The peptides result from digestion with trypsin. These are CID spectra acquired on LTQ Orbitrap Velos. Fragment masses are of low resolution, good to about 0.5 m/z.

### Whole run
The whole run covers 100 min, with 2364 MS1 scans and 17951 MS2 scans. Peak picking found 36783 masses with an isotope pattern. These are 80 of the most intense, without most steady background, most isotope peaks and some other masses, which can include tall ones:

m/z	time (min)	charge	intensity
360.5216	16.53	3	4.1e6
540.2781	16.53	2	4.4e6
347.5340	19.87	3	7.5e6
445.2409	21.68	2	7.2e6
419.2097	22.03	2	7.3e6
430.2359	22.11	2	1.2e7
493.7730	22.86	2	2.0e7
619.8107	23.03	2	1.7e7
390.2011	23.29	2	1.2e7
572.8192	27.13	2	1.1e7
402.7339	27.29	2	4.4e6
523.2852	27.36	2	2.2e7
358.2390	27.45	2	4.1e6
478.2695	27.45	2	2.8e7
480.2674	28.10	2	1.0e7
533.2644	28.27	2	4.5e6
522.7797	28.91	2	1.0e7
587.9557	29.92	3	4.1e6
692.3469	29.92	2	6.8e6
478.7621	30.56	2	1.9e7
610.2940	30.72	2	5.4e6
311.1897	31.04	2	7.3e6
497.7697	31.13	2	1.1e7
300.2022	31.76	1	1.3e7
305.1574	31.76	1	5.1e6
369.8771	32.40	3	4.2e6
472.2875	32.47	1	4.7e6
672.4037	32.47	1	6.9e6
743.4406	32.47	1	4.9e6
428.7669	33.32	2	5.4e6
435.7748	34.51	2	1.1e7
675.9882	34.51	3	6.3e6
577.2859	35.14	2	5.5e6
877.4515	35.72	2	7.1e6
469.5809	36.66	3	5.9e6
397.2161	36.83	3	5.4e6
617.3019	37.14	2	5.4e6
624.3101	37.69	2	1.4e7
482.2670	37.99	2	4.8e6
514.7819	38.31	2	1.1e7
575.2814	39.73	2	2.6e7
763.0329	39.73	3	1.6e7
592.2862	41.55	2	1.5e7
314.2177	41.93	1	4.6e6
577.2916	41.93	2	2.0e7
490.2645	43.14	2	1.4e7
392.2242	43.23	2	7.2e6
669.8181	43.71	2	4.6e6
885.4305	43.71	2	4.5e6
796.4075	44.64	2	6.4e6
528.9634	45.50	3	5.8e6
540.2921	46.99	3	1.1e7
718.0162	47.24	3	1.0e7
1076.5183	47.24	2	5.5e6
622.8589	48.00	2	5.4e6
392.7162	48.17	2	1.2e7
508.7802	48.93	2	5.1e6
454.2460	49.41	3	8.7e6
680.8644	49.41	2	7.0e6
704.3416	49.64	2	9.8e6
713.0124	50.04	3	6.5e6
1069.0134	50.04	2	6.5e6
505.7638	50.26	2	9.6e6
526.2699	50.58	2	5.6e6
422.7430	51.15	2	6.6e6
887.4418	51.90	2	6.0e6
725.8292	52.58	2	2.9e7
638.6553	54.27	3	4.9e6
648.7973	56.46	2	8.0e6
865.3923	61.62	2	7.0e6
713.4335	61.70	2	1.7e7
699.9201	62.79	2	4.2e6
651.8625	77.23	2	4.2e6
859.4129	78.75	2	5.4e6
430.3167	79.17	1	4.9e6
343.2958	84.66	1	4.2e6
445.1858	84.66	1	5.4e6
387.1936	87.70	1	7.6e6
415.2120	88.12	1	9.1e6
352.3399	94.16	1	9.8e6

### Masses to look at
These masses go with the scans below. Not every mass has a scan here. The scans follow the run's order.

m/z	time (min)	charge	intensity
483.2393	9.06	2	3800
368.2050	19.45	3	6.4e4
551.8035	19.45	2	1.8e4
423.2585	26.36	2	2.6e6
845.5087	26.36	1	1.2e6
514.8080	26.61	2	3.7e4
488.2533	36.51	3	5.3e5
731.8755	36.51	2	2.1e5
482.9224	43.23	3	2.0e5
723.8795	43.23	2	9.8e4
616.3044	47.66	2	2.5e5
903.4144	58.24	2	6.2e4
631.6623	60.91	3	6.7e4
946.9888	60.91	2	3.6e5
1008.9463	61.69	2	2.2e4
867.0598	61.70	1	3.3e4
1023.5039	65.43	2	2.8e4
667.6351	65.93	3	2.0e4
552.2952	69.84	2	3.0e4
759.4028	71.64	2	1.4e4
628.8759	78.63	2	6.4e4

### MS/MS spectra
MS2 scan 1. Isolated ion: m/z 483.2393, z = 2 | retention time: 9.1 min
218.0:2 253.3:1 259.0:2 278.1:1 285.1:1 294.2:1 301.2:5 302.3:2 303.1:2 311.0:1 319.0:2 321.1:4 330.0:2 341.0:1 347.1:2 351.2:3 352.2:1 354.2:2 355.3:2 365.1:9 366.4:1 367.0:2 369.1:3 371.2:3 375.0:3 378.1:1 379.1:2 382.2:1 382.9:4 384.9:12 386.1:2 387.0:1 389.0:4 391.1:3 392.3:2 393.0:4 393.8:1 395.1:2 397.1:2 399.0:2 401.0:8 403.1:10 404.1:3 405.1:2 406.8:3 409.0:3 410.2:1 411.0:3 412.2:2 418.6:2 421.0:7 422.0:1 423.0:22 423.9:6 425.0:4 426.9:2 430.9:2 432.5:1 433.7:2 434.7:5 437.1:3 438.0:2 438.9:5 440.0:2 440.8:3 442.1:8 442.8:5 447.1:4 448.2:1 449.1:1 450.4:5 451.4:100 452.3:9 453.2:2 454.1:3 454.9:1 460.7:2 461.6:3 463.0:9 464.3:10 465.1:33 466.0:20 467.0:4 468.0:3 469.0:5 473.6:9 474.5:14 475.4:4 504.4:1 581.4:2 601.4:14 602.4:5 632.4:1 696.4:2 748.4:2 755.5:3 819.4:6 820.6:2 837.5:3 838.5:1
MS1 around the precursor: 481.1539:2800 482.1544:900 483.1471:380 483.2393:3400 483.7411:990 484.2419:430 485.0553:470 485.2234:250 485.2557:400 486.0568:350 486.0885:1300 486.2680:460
Possible peptides:
#1 VWVESM(ox)AK: tentative, 55%
#2 EERSLM(ox)GK: doubtful, 5%
Assigned peaks for the first candidate: 365.1 is y3+, 474.5 is precursor-H2O++, 601.4 is b5+, 602.4 is b5+ M+1, 748.4 is b6+, 819.4 is b7+

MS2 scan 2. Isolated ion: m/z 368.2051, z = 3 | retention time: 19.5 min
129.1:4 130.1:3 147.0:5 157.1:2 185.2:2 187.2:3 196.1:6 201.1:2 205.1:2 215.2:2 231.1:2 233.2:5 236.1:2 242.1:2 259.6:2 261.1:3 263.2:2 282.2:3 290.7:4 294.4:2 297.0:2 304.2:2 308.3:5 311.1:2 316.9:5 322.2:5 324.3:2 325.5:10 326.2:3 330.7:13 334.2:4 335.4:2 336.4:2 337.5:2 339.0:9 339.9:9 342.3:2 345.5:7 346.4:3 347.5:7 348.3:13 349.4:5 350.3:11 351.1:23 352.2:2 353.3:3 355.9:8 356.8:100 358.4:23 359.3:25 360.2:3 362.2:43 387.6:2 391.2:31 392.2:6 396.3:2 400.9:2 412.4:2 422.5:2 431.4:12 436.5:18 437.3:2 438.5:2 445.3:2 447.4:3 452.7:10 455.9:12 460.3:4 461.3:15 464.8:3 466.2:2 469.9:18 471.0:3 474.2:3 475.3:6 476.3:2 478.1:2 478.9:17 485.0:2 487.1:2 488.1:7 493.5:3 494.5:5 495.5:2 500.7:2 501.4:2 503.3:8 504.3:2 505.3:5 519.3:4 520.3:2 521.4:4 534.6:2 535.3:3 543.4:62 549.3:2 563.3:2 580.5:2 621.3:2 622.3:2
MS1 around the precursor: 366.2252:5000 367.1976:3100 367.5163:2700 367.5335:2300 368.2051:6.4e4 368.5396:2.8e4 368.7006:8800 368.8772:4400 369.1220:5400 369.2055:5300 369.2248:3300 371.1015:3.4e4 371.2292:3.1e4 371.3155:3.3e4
Possible peptides:
#1 QIKNNNPFK: confident, 98%
Assigned peaks: 147.0 is y1+, 325.5 is y8+++, 356.8 is b6++, 362.2 is precursor-H2O+++, 391.2 is y3+, 392.2 is y3+ M+1, 431.4 is y7++, 469.9 is b8-H2O++, 478.9 is b8++, 505.3 is y4+

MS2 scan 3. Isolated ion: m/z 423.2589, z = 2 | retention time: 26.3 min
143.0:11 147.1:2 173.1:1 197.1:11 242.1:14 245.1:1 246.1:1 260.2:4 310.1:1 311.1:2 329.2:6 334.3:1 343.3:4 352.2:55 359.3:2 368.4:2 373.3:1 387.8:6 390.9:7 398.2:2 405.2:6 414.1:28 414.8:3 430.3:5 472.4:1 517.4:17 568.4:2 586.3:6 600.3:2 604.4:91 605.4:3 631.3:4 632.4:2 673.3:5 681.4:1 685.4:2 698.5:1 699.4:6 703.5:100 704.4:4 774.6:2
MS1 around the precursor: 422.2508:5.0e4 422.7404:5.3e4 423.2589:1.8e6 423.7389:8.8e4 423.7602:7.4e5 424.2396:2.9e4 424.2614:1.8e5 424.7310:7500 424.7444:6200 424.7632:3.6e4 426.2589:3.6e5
Possible peptides:
#1 AAVSSGIIK: confident, 99%
Assigned peaks: 143.0 is b2+, 147.1 is y1+, 242.1 is b3+, 260.2 is y2+, 329.2 is b4+, 343.3 is y7-H2O++, 352.2 is y7++, 373.3 is y3+, 387.8 is y8++, 398.2 is b5-H2O+, 414.1 is precursor-H2O++, 430.3 is y4+, 517.4 is y5+, 568.4 is b7-H2O+, 604.4 is y6+, 605.4 is y6+ M+1, 681.4 is b8-H2O+, 699.4 is b8+, 703.5 is y7+, 704.4 is y7+ M+1, 774.6 is y8+

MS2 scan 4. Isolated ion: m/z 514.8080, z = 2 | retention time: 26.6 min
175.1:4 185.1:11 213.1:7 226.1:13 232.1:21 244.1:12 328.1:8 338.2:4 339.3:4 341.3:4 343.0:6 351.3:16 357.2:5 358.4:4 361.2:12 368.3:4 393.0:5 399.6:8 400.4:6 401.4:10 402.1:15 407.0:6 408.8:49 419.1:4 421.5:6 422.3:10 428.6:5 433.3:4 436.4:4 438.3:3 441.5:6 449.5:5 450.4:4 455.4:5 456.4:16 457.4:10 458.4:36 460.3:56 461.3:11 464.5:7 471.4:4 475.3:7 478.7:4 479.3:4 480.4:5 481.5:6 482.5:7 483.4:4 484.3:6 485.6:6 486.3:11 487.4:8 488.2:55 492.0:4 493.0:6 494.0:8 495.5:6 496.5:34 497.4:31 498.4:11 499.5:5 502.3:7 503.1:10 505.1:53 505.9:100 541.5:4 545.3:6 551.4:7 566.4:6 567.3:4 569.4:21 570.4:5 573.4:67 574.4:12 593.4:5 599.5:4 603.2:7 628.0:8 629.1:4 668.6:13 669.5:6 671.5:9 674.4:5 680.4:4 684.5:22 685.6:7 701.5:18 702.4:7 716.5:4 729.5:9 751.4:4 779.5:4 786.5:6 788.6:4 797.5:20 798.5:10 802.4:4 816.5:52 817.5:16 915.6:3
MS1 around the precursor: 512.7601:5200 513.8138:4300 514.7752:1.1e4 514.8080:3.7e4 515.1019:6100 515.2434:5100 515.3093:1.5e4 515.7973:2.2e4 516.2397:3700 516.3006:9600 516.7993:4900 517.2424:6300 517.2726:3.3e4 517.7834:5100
Possible peptides:
#1 IVDKIVEGR: confident, 99%
Assigned peaks: 175.1 is y1+, 185.1 is a2+, 213.1 is b2+, 232.1 is y2+, 328.1 is b3+, 351.3 is y6++, 361.2 is y3+, 408.8 is y7++, 438.3 is b4-H2O+, 456.4 is b4+, 458.4 is y8++, 460.3 is y4+, 461.3 is y4+ M+1, 505.9 is precursor-H2O++, 551.4 is b5-H2O+, 569.4 is b5+, 570.4 is b5+ M+1, 573.4 is y5+, 574.4 is y5+ M+1, 668.6 is b6+, 669.5 is b6+ M+1, 701.5 is y6+, 702.4 is y6+ M+1, 779.5 is b7-H2O+, 797.5 is b7+, 816.5 is y7+, 817.5 is y7+ M+1, 915.6 is y8+

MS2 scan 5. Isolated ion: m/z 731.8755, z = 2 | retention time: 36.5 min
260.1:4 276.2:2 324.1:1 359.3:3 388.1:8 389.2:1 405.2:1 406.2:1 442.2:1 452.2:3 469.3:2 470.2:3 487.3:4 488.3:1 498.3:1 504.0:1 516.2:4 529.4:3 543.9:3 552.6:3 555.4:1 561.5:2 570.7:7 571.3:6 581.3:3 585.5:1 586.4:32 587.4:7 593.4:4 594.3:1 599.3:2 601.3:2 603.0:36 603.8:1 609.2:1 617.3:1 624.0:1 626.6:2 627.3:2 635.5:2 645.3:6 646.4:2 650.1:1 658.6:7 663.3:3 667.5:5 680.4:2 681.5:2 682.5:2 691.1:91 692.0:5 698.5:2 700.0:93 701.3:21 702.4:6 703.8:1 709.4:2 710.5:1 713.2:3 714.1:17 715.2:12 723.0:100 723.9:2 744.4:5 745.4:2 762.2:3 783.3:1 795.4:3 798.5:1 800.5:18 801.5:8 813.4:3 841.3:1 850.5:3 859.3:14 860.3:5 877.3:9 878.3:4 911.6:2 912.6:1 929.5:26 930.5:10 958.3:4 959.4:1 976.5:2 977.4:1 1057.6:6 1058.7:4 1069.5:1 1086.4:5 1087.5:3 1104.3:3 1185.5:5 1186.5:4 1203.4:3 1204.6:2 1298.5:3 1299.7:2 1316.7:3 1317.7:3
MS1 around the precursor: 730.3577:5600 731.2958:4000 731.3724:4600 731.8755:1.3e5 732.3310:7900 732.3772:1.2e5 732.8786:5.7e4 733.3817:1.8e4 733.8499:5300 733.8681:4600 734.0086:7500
Possible peptides:
#1 EEM(ox)KEVDVQVLK: confident, 99%
Assigned peaks: 260.1 is y2+, 359.3 is y3+, 388.1 is b3-H2O+, 389.2 is b3-H2O+ M+1, 470.2 is y4-NH3+, 487.3 is y4+, 488.3 is y4+ M+1, 516.2 is b4-H2O+, 529.4 is y9++, 586.4 is y5+, 587.4 is y5+ M+1, 603.0 is y10++, 645.3 is b5-H2O+, 646.4 is b5-H2O+ M+1, 663.3 is b5+, 667.5 is y11++, 701.3 is y6+, 702.4 is y6+ M+1, 723.0 is precursor-H2O++, 744.4 is b6-H2O+, 745.4 is b6-H2O+ M+1, 762.2 is b6+, 800.5 is y7+, 801.5 is y7+ M+1, 859.3 is b7-H2O+, 877.3 is b7+, 878.3 is b7+ M+1, 911.6 is y8-H2O+, 912.6 is y8-H2O+ M+1, 929.5 is y8+, 930.5 is y8+ M+1, 958.3 is b8-H2O+, 976.5 is b8+, 977.4 is b8+ M+1, 1057.6 is y9+, 1058.7 is y9+ M+1, 1086.4 is b9-H2O+, 1104.3 is b9+, 1185.5 is b10-H2O+, 1203.4 is b10+, 1298.5 is b11-H2O+

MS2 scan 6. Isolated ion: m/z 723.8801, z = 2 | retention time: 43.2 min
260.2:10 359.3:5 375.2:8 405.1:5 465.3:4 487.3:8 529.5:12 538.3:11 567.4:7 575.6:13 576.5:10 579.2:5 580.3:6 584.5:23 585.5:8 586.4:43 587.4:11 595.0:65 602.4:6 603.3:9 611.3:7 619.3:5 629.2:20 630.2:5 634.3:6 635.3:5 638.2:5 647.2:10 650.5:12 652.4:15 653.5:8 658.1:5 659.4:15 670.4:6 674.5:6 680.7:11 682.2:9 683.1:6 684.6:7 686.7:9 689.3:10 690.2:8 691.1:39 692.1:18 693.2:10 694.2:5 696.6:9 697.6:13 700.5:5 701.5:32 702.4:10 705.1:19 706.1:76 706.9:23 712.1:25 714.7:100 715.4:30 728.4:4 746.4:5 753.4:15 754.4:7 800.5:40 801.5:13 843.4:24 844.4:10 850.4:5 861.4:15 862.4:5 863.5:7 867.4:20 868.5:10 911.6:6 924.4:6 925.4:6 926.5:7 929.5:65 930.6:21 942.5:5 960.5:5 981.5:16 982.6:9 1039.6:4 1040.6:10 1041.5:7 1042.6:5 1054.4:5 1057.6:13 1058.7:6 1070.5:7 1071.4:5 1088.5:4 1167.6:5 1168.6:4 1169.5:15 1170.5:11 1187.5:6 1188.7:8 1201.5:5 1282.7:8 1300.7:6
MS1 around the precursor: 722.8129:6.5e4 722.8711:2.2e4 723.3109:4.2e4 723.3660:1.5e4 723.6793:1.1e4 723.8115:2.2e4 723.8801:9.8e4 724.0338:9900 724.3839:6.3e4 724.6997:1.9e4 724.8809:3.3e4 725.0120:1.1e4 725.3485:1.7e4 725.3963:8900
Compared with scan 5, the neutral mass is about 15.99 Da lighter. The peaks in common include scan 5's y3+, y4+, y5+, y6+, y7+, y8+, y9+ and y9++. Moved by the same mass: scan 5's b5+ to 647.2, b6+ to 746.4, b7+ to 861.4, b8+ to 960.5, b9+ to 1088.5.
Possible peptides:
#1 EEMKEVDVQVLK: confident, 99%
Assigned peaks: 260.2 is y2+, 359.3 is y3+, 465.3 is y8++, 487.3 is y4+, 529.5 is y9++, 586.4 is y5+, 587.4 is y5+ M+1, 595.0 is y10++, 619.3 is a5+, 629.2 is b5-H2O+, 647.2 is b5+, 659.4 is y11++, 701.5 is y6+, 702.4 is y6+ M+1, 714.7 is precursor-H2O++, 728.4 is b6-H2O+, 746.4 is b6+, 800.5 is y7+, 801.5 is y7+ M+1, 843.4 is b7-H2O+, 844.4 is b7-H2O+ M+1, 861.4 is b7+, 862.4 is b7+ M+1, 911.6 is y8-H2O+, 929.5 is y8+, 930.6 is y8+ M+1, 942.5 is b8-H2O+, 960.5 is b8+, 1039.6 is y9-H2O+, 1040.6 is y9-NH3+, 1041.5 is y9-NH3+ M+1, 1057.6 is y9+, 1058.7 is y9+ M+1, 1070.5 is b9-H2O+, 1088.5 is b9+, 1169.5 is b10-H2O+, 1187.5 is b10+, 1188.7 is y10+, 1282.7 is b11-H2O+, 1300.7 is b11+

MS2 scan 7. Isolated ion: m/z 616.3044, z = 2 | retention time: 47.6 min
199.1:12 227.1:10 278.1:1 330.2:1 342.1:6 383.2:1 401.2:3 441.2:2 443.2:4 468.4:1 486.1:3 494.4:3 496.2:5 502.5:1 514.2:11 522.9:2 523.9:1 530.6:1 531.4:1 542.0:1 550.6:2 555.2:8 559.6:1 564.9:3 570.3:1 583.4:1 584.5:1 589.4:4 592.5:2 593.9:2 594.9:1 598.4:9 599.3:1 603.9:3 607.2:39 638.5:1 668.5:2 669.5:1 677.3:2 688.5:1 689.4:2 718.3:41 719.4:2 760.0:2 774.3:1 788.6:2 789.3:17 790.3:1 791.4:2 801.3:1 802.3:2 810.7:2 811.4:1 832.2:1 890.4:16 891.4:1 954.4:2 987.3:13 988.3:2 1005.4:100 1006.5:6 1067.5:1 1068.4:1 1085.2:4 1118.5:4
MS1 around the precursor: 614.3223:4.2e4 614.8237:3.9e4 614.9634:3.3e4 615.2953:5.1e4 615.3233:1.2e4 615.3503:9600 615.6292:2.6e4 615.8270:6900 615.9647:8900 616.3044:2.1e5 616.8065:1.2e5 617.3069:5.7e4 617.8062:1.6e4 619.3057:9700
Possible peptides:
#1 LIDTAYNYMK: confident, 99%
Assigned peaks: 199.1 is a2+, 227.1 is b2+, 342.1 is b3+, 441.2 is y3+, 443.2 is b4+, 496.2 is b5-H2O+, 514.2 is b5+, 555.2 is y4+, 607.2 is precursor-H2O++, 677.3 is b6+, 718.3 is y5+, 719.4 is y5+ M+1, 789.3 is y6+, 790.3 is y6+ M+1, 890.4 is y7+, 891.4 is y7+ M+1, 987.3 is y8-H2O+, 1005.4 is y8+, 1006.5 is y8+ M+1, 1118.5 is y9+

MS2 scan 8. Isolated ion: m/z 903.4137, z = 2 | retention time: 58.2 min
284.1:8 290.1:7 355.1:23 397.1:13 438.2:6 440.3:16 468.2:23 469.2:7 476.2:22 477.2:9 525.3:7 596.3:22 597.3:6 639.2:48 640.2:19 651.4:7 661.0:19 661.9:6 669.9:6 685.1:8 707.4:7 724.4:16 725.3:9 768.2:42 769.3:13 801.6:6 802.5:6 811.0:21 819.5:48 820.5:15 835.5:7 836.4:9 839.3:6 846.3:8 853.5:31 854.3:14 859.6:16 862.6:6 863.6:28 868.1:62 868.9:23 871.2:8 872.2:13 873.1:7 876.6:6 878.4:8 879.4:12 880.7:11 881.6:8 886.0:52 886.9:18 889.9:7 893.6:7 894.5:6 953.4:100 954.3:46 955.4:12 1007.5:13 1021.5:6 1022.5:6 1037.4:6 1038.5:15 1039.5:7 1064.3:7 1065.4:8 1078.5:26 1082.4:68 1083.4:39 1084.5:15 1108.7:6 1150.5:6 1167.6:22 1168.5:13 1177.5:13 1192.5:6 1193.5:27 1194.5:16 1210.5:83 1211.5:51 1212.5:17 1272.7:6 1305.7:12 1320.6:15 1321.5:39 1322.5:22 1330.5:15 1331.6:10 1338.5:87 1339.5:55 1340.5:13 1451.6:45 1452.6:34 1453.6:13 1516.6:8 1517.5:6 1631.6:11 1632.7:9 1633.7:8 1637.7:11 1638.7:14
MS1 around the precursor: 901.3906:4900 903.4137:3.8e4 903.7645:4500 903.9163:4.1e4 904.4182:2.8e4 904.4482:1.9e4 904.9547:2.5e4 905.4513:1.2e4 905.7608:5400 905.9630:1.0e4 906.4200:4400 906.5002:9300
Possible peptides:
#1 APWIQQEGQEYWDR: confident, 99%
Assigned peaks: 290.1 is y2+, 355.1 is b3+, 440.3 is a4+, 468.2 is b4+, 469.2 is b4+ M+1, 476.2 is y3+, 596.3 is b5+, 597.3 is b5+ M+1, 639.2 is y4+, 640.2 is y4+ M+1, 669.9 is y10++, 707.4 is b6-NH3+, 724.4 is b6+, 725.3 is b6+ M+1, 768.2 is y5+, 769.3 is y5+ M+1, 819.5 is y12++, 835.5 is b7-H2O+, 836.4 is b7-NH3+, 853.5 is b7+, 854.3 is b7+ M+1, 868.1 is y13++, 878.4 is y6-H2O+, 953.4 is y7+, 954.3 is y7+ M+1, 1021.5 is b9-NH3+, 1038.5 is b9+, 1039.5 is b9+ M+1, 1064.3 is y8-H2O+, 1065.4 is y8-NH3+, 1082.4 is y8+, 1083.4 is y8+ M+1, 1150.5 is b10-NH3+, 1167.6 is b10+, 1168.5 is b10+ M+1, 1192.5 is y9-H2O+, 1193.5 is y9-NH3+, 1194.5 is y9-NH3+ M+1, 1210.5 is y9+, 1211.5 is y9+ M+1, 1330.5 is b11+, 1331.6 is b11+ M+1, 1338.5 is y10+, 1339.5 is y10+ M+1, 1451.6 is y11+, 1452.6 is y11+ M+1, 1516.6 is b12+, 1517.5 is b12+ M+1, 1631.6 is b13+, 1632.7 is b13+ M+1, 1637.7 is y12+, 1638.7 is y12+ M+1

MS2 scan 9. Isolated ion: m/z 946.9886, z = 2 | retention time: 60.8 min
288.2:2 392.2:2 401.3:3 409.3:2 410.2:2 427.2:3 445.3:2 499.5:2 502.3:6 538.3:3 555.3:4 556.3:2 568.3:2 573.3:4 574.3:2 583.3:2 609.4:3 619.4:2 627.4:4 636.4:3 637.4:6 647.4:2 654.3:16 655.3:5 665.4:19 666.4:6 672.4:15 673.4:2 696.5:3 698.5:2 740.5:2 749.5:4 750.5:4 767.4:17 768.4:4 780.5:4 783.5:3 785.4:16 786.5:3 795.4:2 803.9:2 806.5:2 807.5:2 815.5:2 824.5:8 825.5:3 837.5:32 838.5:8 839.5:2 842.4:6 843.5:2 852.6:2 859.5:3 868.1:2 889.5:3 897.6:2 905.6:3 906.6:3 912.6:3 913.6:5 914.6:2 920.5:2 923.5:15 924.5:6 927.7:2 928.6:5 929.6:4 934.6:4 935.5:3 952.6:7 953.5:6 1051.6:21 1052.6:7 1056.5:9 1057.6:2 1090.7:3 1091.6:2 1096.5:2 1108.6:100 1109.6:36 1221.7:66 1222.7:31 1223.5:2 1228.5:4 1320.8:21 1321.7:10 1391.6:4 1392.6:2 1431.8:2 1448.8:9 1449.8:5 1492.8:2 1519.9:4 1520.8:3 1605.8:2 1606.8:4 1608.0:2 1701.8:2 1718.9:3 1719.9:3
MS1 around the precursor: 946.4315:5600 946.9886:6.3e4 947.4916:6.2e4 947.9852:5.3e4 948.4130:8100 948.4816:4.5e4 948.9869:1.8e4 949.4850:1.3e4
Possible peptides:
#1 SAGASAQVLGVDGDYTLIR: confident, 99%
Assigned peaks: 288.2 is y2+, 401.3 is y3+, 427.2 is b6-H2O+, 445.3 is b6+, 502.3 is y4+, 573.3 is b7+, 647.4 is y5-H2O+, 654.3 is b8-H2O+, 665.4 is y5+, 666.4 is y5+ M+1, 672.4 is b8+, 673.4 is b8+ M+1, 767.4 is b9-H2O+, 780.5 is y6+, 785.4 is b9+, 786.5 is b9+ M+1, 824.5 is b10-H2O+, 837.5 is y7+, 838.5 is y7+ M+1, 842.4 is b10+, 843.5 is b10+ M+1, 868.1 is y17++, 913.6 is a11+, 923.5 is b11-H2O+, 952.6 is y8+, 1051.6 is y9+, 1052.6 is y9+ M+1, 1056.5 is b12+, 1057.6 is b12+ M+1, 1096.5 is b13-NH3+, 1108.6 is y10+, 1109.6 is y10+ M+1, 1221.7 is y11+, 1222.7 is y11+ M+1, 1228.5 is b14+, 1320.8 is y12+, 1321.7 is y12+ M+1, 1391.6 is b15+, 1392.6 is b15+ M+1, 1431.8 is y13-NH3+, 1448.8 is y13+, 1449.8 is y13+ M+1, 1492.8 is b16+, 1519.9 is y14+, 1520.8 is y14+ M+1, 1605.8 is b17+, 1606.8 is y15+, 1608.0 is y15+ M+1, 1701.8 is b18-NH3+, 1718.9 is b18+, 1719.9 is b18+ M+1

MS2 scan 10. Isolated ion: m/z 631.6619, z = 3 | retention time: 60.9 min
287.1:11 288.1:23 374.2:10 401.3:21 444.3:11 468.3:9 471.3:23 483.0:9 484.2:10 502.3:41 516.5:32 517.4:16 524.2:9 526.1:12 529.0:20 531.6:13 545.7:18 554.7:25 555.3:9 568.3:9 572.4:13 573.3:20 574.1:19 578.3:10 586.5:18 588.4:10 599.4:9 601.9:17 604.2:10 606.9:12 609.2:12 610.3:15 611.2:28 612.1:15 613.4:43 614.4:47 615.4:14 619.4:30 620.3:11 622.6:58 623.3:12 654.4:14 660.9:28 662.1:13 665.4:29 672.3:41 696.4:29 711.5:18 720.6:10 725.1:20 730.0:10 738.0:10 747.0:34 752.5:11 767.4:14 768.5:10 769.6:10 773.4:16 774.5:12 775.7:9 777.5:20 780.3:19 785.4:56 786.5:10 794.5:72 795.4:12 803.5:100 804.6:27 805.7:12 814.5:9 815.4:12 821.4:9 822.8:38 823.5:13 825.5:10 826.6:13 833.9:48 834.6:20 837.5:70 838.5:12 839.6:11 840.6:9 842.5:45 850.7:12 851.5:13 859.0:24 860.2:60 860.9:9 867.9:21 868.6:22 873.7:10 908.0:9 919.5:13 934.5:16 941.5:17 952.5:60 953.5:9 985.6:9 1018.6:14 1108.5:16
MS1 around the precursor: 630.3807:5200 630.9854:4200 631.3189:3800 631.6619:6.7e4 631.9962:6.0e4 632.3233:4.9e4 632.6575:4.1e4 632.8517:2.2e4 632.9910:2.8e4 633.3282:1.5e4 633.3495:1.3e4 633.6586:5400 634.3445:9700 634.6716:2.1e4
The same neutral mass as scan 9, at another charge and at about the same time. Shared peaks include scan 9's b10+, y3+, y4+, y5+, y6+, y7+, y8+ and y10+.
Possible peptides:
#1 SAGASAQVLGVDGDYTLIR: confident, 99%
Assigned peaks: 287.1 is b4+, 374.2 is b5+, 401.3 is y3+, 471.3 is b11++, 502.3 is y4+, 573.3 is b7+, 660.9 is y12++, 665.4 is y5+, 672.3 is b8+, 696.4 is b15++, 725.1 is y13++, 747.0 is b16++, 780.3 is y6+, 785.4 is b9+, 786.5 is b9+ M+1, 794.5 is b17-H2O++, 803.5 is b17++, 837.5 is y7+, 838.5 is y7+ M+1, 842.5 is b10+, 860.2 is b18++, 941.5 is b11+, 952.5 is y8+, 953.5 is y8+ M+1, 1108.5 is y10+

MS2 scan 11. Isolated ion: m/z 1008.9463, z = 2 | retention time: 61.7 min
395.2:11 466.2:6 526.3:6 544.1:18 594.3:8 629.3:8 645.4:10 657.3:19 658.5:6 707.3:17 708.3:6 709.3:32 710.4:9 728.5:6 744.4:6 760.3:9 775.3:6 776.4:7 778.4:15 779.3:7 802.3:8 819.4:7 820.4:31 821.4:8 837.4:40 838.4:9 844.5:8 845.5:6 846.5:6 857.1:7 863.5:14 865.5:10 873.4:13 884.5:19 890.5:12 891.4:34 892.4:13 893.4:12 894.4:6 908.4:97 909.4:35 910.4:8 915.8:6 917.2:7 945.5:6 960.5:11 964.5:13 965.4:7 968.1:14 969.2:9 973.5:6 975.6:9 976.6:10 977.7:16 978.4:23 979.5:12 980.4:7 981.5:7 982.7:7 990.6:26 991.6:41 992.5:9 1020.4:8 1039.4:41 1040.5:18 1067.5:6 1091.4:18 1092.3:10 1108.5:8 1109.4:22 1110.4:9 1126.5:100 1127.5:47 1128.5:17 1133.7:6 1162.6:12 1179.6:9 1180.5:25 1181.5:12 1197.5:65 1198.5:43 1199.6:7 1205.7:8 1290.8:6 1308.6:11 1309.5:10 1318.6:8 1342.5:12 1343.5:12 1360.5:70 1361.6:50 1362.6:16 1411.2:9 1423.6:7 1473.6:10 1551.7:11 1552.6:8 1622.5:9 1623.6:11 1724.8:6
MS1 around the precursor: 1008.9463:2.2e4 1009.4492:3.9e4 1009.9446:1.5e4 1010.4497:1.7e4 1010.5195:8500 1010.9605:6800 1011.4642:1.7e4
Possible peptides:
#1 AIDDEIYASMAQDQATM(ox)K: confident, 99%
Assigned peaks: 395.2 is y3+, 466.2 is y4+, 526.3 is b5-H2O+, 544.1 is b5+, 594.3 is y5+, 629.3 is a6+, 657.3 is b6+, 658.5 is b6+ M+1, 709.3 is y6+, 710.4 is y6+ M+1, 728.5 is y13-H2O++, 802.3 is b7-H2O+, 819.4 is y7-H2O+, 820.4 is b7+, 821.4 is b7+ M+1, 837.4 is y7+, 838.4 is y7+ M+1, 873.4 is b8-H2O+, 891.4 is b8+, 892.4 is b8+ M+1, 908.4 is y8+, 909.4 is y8+ M+1, 973.5 is y17++, 978.4 is b9+, 979.5 is b9+ M+1, 1039.4 is y9+, 1040.5 is y9+ M+1, 1108.5 is y10-H2O+, 1109.4 is b10+, 1110.4 is b10+ M+1, 1126.5 is y10+, 1127.5 is y10+ M+1, 1180.5 is b11+, 1181.5 is b11+ M+1, 1197.5 is y11+, 1198.5 is y11+ M+1, 1308.6 is b12+, 1309.5 is b12+ M+1, 1360.5 is y12+, 1361.6 is y12+ M+1, 1423.6 is b13+, 1473.6 is y13+, 1551.7 is b14+, 1552.6 is b14+ M+1

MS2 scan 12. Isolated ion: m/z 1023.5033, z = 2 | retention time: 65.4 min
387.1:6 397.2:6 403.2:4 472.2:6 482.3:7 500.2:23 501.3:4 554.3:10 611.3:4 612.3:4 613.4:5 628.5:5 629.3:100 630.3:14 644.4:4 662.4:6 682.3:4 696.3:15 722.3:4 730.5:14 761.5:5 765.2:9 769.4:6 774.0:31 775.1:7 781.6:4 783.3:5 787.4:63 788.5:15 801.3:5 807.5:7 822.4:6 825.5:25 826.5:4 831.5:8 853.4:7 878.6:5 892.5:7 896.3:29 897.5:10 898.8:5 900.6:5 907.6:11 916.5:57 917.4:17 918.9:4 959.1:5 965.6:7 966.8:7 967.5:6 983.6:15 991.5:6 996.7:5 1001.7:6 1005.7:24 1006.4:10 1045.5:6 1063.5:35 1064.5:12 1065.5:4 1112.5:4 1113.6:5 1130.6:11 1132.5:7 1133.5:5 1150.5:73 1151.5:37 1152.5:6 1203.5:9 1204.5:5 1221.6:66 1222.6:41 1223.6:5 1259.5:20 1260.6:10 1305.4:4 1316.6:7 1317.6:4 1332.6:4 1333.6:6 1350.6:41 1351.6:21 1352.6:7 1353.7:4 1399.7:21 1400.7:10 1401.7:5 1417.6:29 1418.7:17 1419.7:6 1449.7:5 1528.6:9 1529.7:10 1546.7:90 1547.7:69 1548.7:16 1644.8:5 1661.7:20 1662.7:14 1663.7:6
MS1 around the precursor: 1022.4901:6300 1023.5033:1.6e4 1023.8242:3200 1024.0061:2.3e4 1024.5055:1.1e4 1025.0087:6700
Possible peptides:
#1 ITGLDPVEASFEGTPEEVR: confident, 99%
Assigned peaks: 403.2 is y3+, 472.2 is a5+, 482.3 is b5-H2O+, 500.2 is b5+, 501.3 is b5+ M+1, 629.3 is y5+, 630.3 is y5+ M+1, 696.3 is b7+, 730.5 is y6+, 769.4 is y7-H2O+, 774.0 is y14++, 787.4 is y7+, 788.5 is y7+ M+1, 807.5 is b8-H2O+, 825.5 is b8+, 826.5 is b8+ M+1, 831.5 is y15++, 896.3 is b9+, 897.5 is b9+ M+1, 907.6 is y17-H2O++, 916.5 is y8+, 917.4 is y8+ M+1, 965.6 is b10-H2O+, 983.6 is b10+, 1045.5 is y9-H2O+, 1063.5 is y9+, 1064.5 is y9+ M+1, 1112.5 is b11-H2O+, 1130.6 is b11+, 1132.5 is y10-H2O+, 1150.5 is y10+, 1151.5 is y10+ M+1, 1203.5 is y11-H2O+, 1221.6 is y11+, 1222.6 is y11+ M+1, 1259.5 is b12+, 1260.6 is b12+ M+1, 1316.6 is b13+, 1317.6 is b13+ M+1, 1332.6 is y12-H2O+, 1333.6 is y12-NH3+, 1350.6 is y12+, 1351.6 is y12+ M+1, 1399.7 is b14-H2O+, 1400.7 is b14-H2O+ M+1, 1417.6 is b14+, 1418.7 is b14+ M+1, 1449.7 is y13+, 1528.6 is y14-H2O+, 1529.7 is y14-NH3+, 1546.7 is y14+, 1547.7 is y14+ M+1, 1644.8 is y15-NH3+, 1661.7 is y15+, 1662.7 is y15+ M+1

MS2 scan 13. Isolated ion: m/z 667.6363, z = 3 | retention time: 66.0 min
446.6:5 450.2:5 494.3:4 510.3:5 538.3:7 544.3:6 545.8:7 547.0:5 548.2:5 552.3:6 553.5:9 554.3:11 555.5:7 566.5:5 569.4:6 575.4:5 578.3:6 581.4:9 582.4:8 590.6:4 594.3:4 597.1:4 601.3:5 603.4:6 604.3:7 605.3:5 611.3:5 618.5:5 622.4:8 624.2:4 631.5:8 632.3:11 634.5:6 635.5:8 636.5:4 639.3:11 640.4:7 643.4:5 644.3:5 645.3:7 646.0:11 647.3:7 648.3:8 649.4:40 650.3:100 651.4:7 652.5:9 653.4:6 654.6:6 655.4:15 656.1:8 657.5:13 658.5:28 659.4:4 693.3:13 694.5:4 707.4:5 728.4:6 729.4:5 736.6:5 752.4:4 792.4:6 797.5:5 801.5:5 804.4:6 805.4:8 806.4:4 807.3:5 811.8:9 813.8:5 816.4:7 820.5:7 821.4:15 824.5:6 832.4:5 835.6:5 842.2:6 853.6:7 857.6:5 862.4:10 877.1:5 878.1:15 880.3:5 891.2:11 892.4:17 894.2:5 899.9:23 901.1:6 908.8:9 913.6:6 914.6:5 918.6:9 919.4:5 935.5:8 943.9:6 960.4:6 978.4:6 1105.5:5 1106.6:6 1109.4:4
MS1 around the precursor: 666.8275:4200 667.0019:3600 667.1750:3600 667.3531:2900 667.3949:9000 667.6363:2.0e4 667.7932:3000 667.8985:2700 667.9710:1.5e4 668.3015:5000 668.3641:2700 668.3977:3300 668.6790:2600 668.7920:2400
Compared with scan 11, the neutral mass is about 15.99 Da lighter. The peaks in common include scan 11's b9+ and b10+. Moved by the same mass: scan 11's y4+ to 450.2, y5+ to 578.3, y6+ to 693.3, y7+ to 821.4, y8+ to 892.4.
Possible peptides:
#1 AIDDEIYASMAQDQATMK: confident, 99%
Assigned peaks: 450.2 is y4+, 578.3 is y5+, 639.3 is b6-H2O+, 693.3 is y6+, 811.8 is b15++, 821.4 is y7+, 862.4 is b16++, 892.4 is y8+, 899.9 is y16-H2O++, 908.8 is y16++, 978.4 is b9+, 1109.4 is b10+

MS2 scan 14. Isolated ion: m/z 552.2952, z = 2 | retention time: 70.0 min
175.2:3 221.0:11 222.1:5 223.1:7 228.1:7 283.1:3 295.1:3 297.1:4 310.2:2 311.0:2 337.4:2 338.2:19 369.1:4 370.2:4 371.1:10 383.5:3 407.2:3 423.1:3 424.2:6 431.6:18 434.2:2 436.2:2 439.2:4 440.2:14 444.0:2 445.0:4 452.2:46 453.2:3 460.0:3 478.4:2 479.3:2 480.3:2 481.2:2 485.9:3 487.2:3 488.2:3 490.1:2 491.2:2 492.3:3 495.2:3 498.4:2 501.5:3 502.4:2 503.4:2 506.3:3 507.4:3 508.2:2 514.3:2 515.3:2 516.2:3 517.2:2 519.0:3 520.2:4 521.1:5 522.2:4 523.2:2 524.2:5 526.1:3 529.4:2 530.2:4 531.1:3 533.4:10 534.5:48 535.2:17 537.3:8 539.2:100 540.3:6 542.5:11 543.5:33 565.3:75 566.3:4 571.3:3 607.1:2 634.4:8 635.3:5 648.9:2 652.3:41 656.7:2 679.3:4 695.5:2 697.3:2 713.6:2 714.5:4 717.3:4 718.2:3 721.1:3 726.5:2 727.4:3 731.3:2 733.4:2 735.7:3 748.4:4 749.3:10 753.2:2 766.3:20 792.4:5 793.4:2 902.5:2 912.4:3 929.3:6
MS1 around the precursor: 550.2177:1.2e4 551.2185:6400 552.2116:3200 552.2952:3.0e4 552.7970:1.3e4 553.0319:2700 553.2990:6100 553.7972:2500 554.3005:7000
Possible peptides:
#1 (pyro)-QLLNLSNYR: confident, 99%
Assigned peaks: 175.2 is y1+, 310.2 is a3+, 338.2 is y2+ or b3+, 440.2 is y7++, 452.2 is y3+ or b4+, 539.2 is y4+, 540.3 is y4+ M+1, 543.5 is precursor-H2O++, 565.3 is b5+, 566.3 is b5+ M+1, 652.3 is y5+, 749.3 is b7-NH3+ or y6-NH3+, 766.3 is y6+ or b7+, 912.4 is b8-NH3+

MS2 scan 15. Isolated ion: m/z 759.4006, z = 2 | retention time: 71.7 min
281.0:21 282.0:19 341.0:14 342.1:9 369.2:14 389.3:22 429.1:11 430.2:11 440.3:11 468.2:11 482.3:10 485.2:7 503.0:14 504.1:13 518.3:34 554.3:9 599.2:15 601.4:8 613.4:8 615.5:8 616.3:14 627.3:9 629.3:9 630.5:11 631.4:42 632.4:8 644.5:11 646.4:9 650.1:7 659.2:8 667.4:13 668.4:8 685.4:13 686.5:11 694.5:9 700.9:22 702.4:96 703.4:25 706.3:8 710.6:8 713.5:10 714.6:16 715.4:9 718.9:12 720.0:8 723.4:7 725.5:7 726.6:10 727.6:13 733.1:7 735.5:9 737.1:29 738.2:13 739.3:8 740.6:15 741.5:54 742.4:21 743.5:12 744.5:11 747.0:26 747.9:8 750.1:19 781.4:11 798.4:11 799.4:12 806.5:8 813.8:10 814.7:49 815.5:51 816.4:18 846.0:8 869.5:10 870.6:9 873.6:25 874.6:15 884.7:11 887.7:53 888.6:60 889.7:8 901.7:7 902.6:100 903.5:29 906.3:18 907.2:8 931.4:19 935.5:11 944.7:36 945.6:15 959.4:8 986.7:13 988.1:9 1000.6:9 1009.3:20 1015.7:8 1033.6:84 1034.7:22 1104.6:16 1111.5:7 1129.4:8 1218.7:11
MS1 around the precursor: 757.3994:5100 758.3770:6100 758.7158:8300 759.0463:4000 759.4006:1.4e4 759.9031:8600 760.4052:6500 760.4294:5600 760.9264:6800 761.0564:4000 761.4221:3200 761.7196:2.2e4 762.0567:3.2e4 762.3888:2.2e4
Possible peptides:
#1 IGENAMSIALETIR: confident, 99%
Assigned peaks: 389.3 is y3+, 468.2 is b5-NH3+, 485.2 is b5+, 518.3 is y4+, 599.2 is b6-NH3+, 613.4 is y5-H2O+, 616.3 is b6+, 631.4 is y5+, 632.4 is y5+ M+1, 702.4 is y6+, 798.4 is b8-H2O+, 799.4 is b8-NH3+, 815.5 is y7+, 902.6 is y8+, 903.5 is y8+ M+1, 1000.6 is b10+, 1015.7 is y9-H2O+, 1033.6 is y9+, 1034.7 is y9+ M+1, 1104.6 is y10+, 1111.5 is b11-H2O+, 1129.4 is b11+, 1218.7 is y11+

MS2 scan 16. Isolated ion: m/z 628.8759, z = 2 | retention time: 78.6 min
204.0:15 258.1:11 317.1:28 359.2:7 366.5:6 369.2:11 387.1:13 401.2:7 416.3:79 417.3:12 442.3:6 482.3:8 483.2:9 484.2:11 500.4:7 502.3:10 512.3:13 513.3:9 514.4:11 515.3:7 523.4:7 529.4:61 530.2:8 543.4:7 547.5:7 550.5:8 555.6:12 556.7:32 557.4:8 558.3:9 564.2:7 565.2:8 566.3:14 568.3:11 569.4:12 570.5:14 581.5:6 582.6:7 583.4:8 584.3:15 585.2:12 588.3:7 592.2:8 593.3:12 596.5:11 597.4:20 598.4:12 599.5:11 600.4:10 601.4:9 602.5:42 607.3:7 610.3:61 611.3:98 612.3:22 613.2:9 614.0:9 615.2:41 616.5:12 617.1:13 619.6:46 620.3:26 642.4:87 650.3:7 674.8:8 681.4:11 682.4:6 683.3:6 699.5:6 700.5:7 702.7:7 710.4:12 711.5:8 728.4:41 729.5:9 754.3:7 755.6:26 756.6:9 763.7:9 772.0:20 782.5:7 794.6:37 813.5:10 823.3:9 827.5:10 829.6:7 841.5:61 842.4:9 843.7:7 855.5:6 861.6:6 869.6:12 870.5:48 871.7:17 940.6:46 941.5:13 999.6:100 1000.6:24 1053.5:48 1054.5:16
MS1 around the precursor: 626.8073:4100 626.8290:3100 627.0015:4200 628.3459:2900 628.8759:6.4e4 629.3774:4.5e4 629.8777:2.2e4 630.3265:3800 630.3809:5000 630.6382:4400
Possible peptides:
#1 SGIEDILIVIGK: confident, 99%
Assigned peaks: 204.0 is y2+, 258.1 is b3+, 317.1 is y3+, 359.2 is a4+, 369.2 is b4-H2O+, 387.1 is b4+, 416.3 is y4+, 417.3 is y4+ M+1, 484.2 is b5-H2O+, 500.4 is y9++, 502.3 is b5+, 512.3 is y5-NH3+, 529.4 is y5+, 530.2 is y5+ M+1, 556.7 is y10++, 597.4 is b6-H2O+, 615.2 is b6+, 619.6 is precursor-H2O++, 642.4 is y6+, 710.4 is b7-H2O+, 728.4 is b7+, 729.5 is b7+ M+1, 755.6 is y7+, 756.6 is y7+ M+1, 813.5 is a8+, 841.5 is b8+, 842.4 is b8+ M+1, 870.5 is y8+, 871.7 is y8+ M+1, 940.6 is b9+, 941.5 is b9+ M+1, 999.6 is y9+, 1000.6 is y9+ M+1, 1053.5 is b10+, 1054.5 is b10+ M+1

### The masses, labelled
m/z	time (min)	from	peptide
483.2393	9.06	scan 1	VWVESM(ox)AK (uncertain)
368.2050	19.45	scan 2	QIKNNNPFK
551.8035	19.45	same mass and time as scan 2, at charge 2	QIKNNNPFK
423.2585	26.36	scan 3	AAVSSGIIK
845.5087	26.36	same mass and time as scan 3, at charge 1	AAVSSGIIK
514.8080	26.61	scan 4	IVDKIVEGR
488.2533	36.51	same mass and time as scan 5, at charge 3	EEM(ox)KEVDVQVLK
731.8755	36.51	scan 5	EEM(ox)KEVDVQVLK
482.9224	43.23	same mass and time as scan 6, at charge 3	EEMKEVDVQVLK
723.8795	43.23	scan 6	EEMKEVDVQVLK
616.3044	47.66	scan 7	LIDTAYNYMK
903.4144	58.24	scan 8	APWIQQEGQEYWDR
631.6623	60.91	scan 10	SAGASAQVLGVDGDYTLIR
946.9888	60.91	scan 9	SAGASAQVLGVDGDYTLIR
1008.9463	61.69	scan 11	AIDDEIYASMAQDQATM(ox)K
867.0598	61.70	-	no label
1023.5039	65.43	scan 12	ITGLDPVEASFEGTPEEVR
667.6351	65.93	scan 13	AIDDEIYASMAQDQATMK
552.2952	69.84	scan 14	(pyro)-QLLNLSNYR
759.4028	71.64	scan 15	IGENAMSIALETIR
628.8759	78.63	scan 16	SGIEDILIVIGK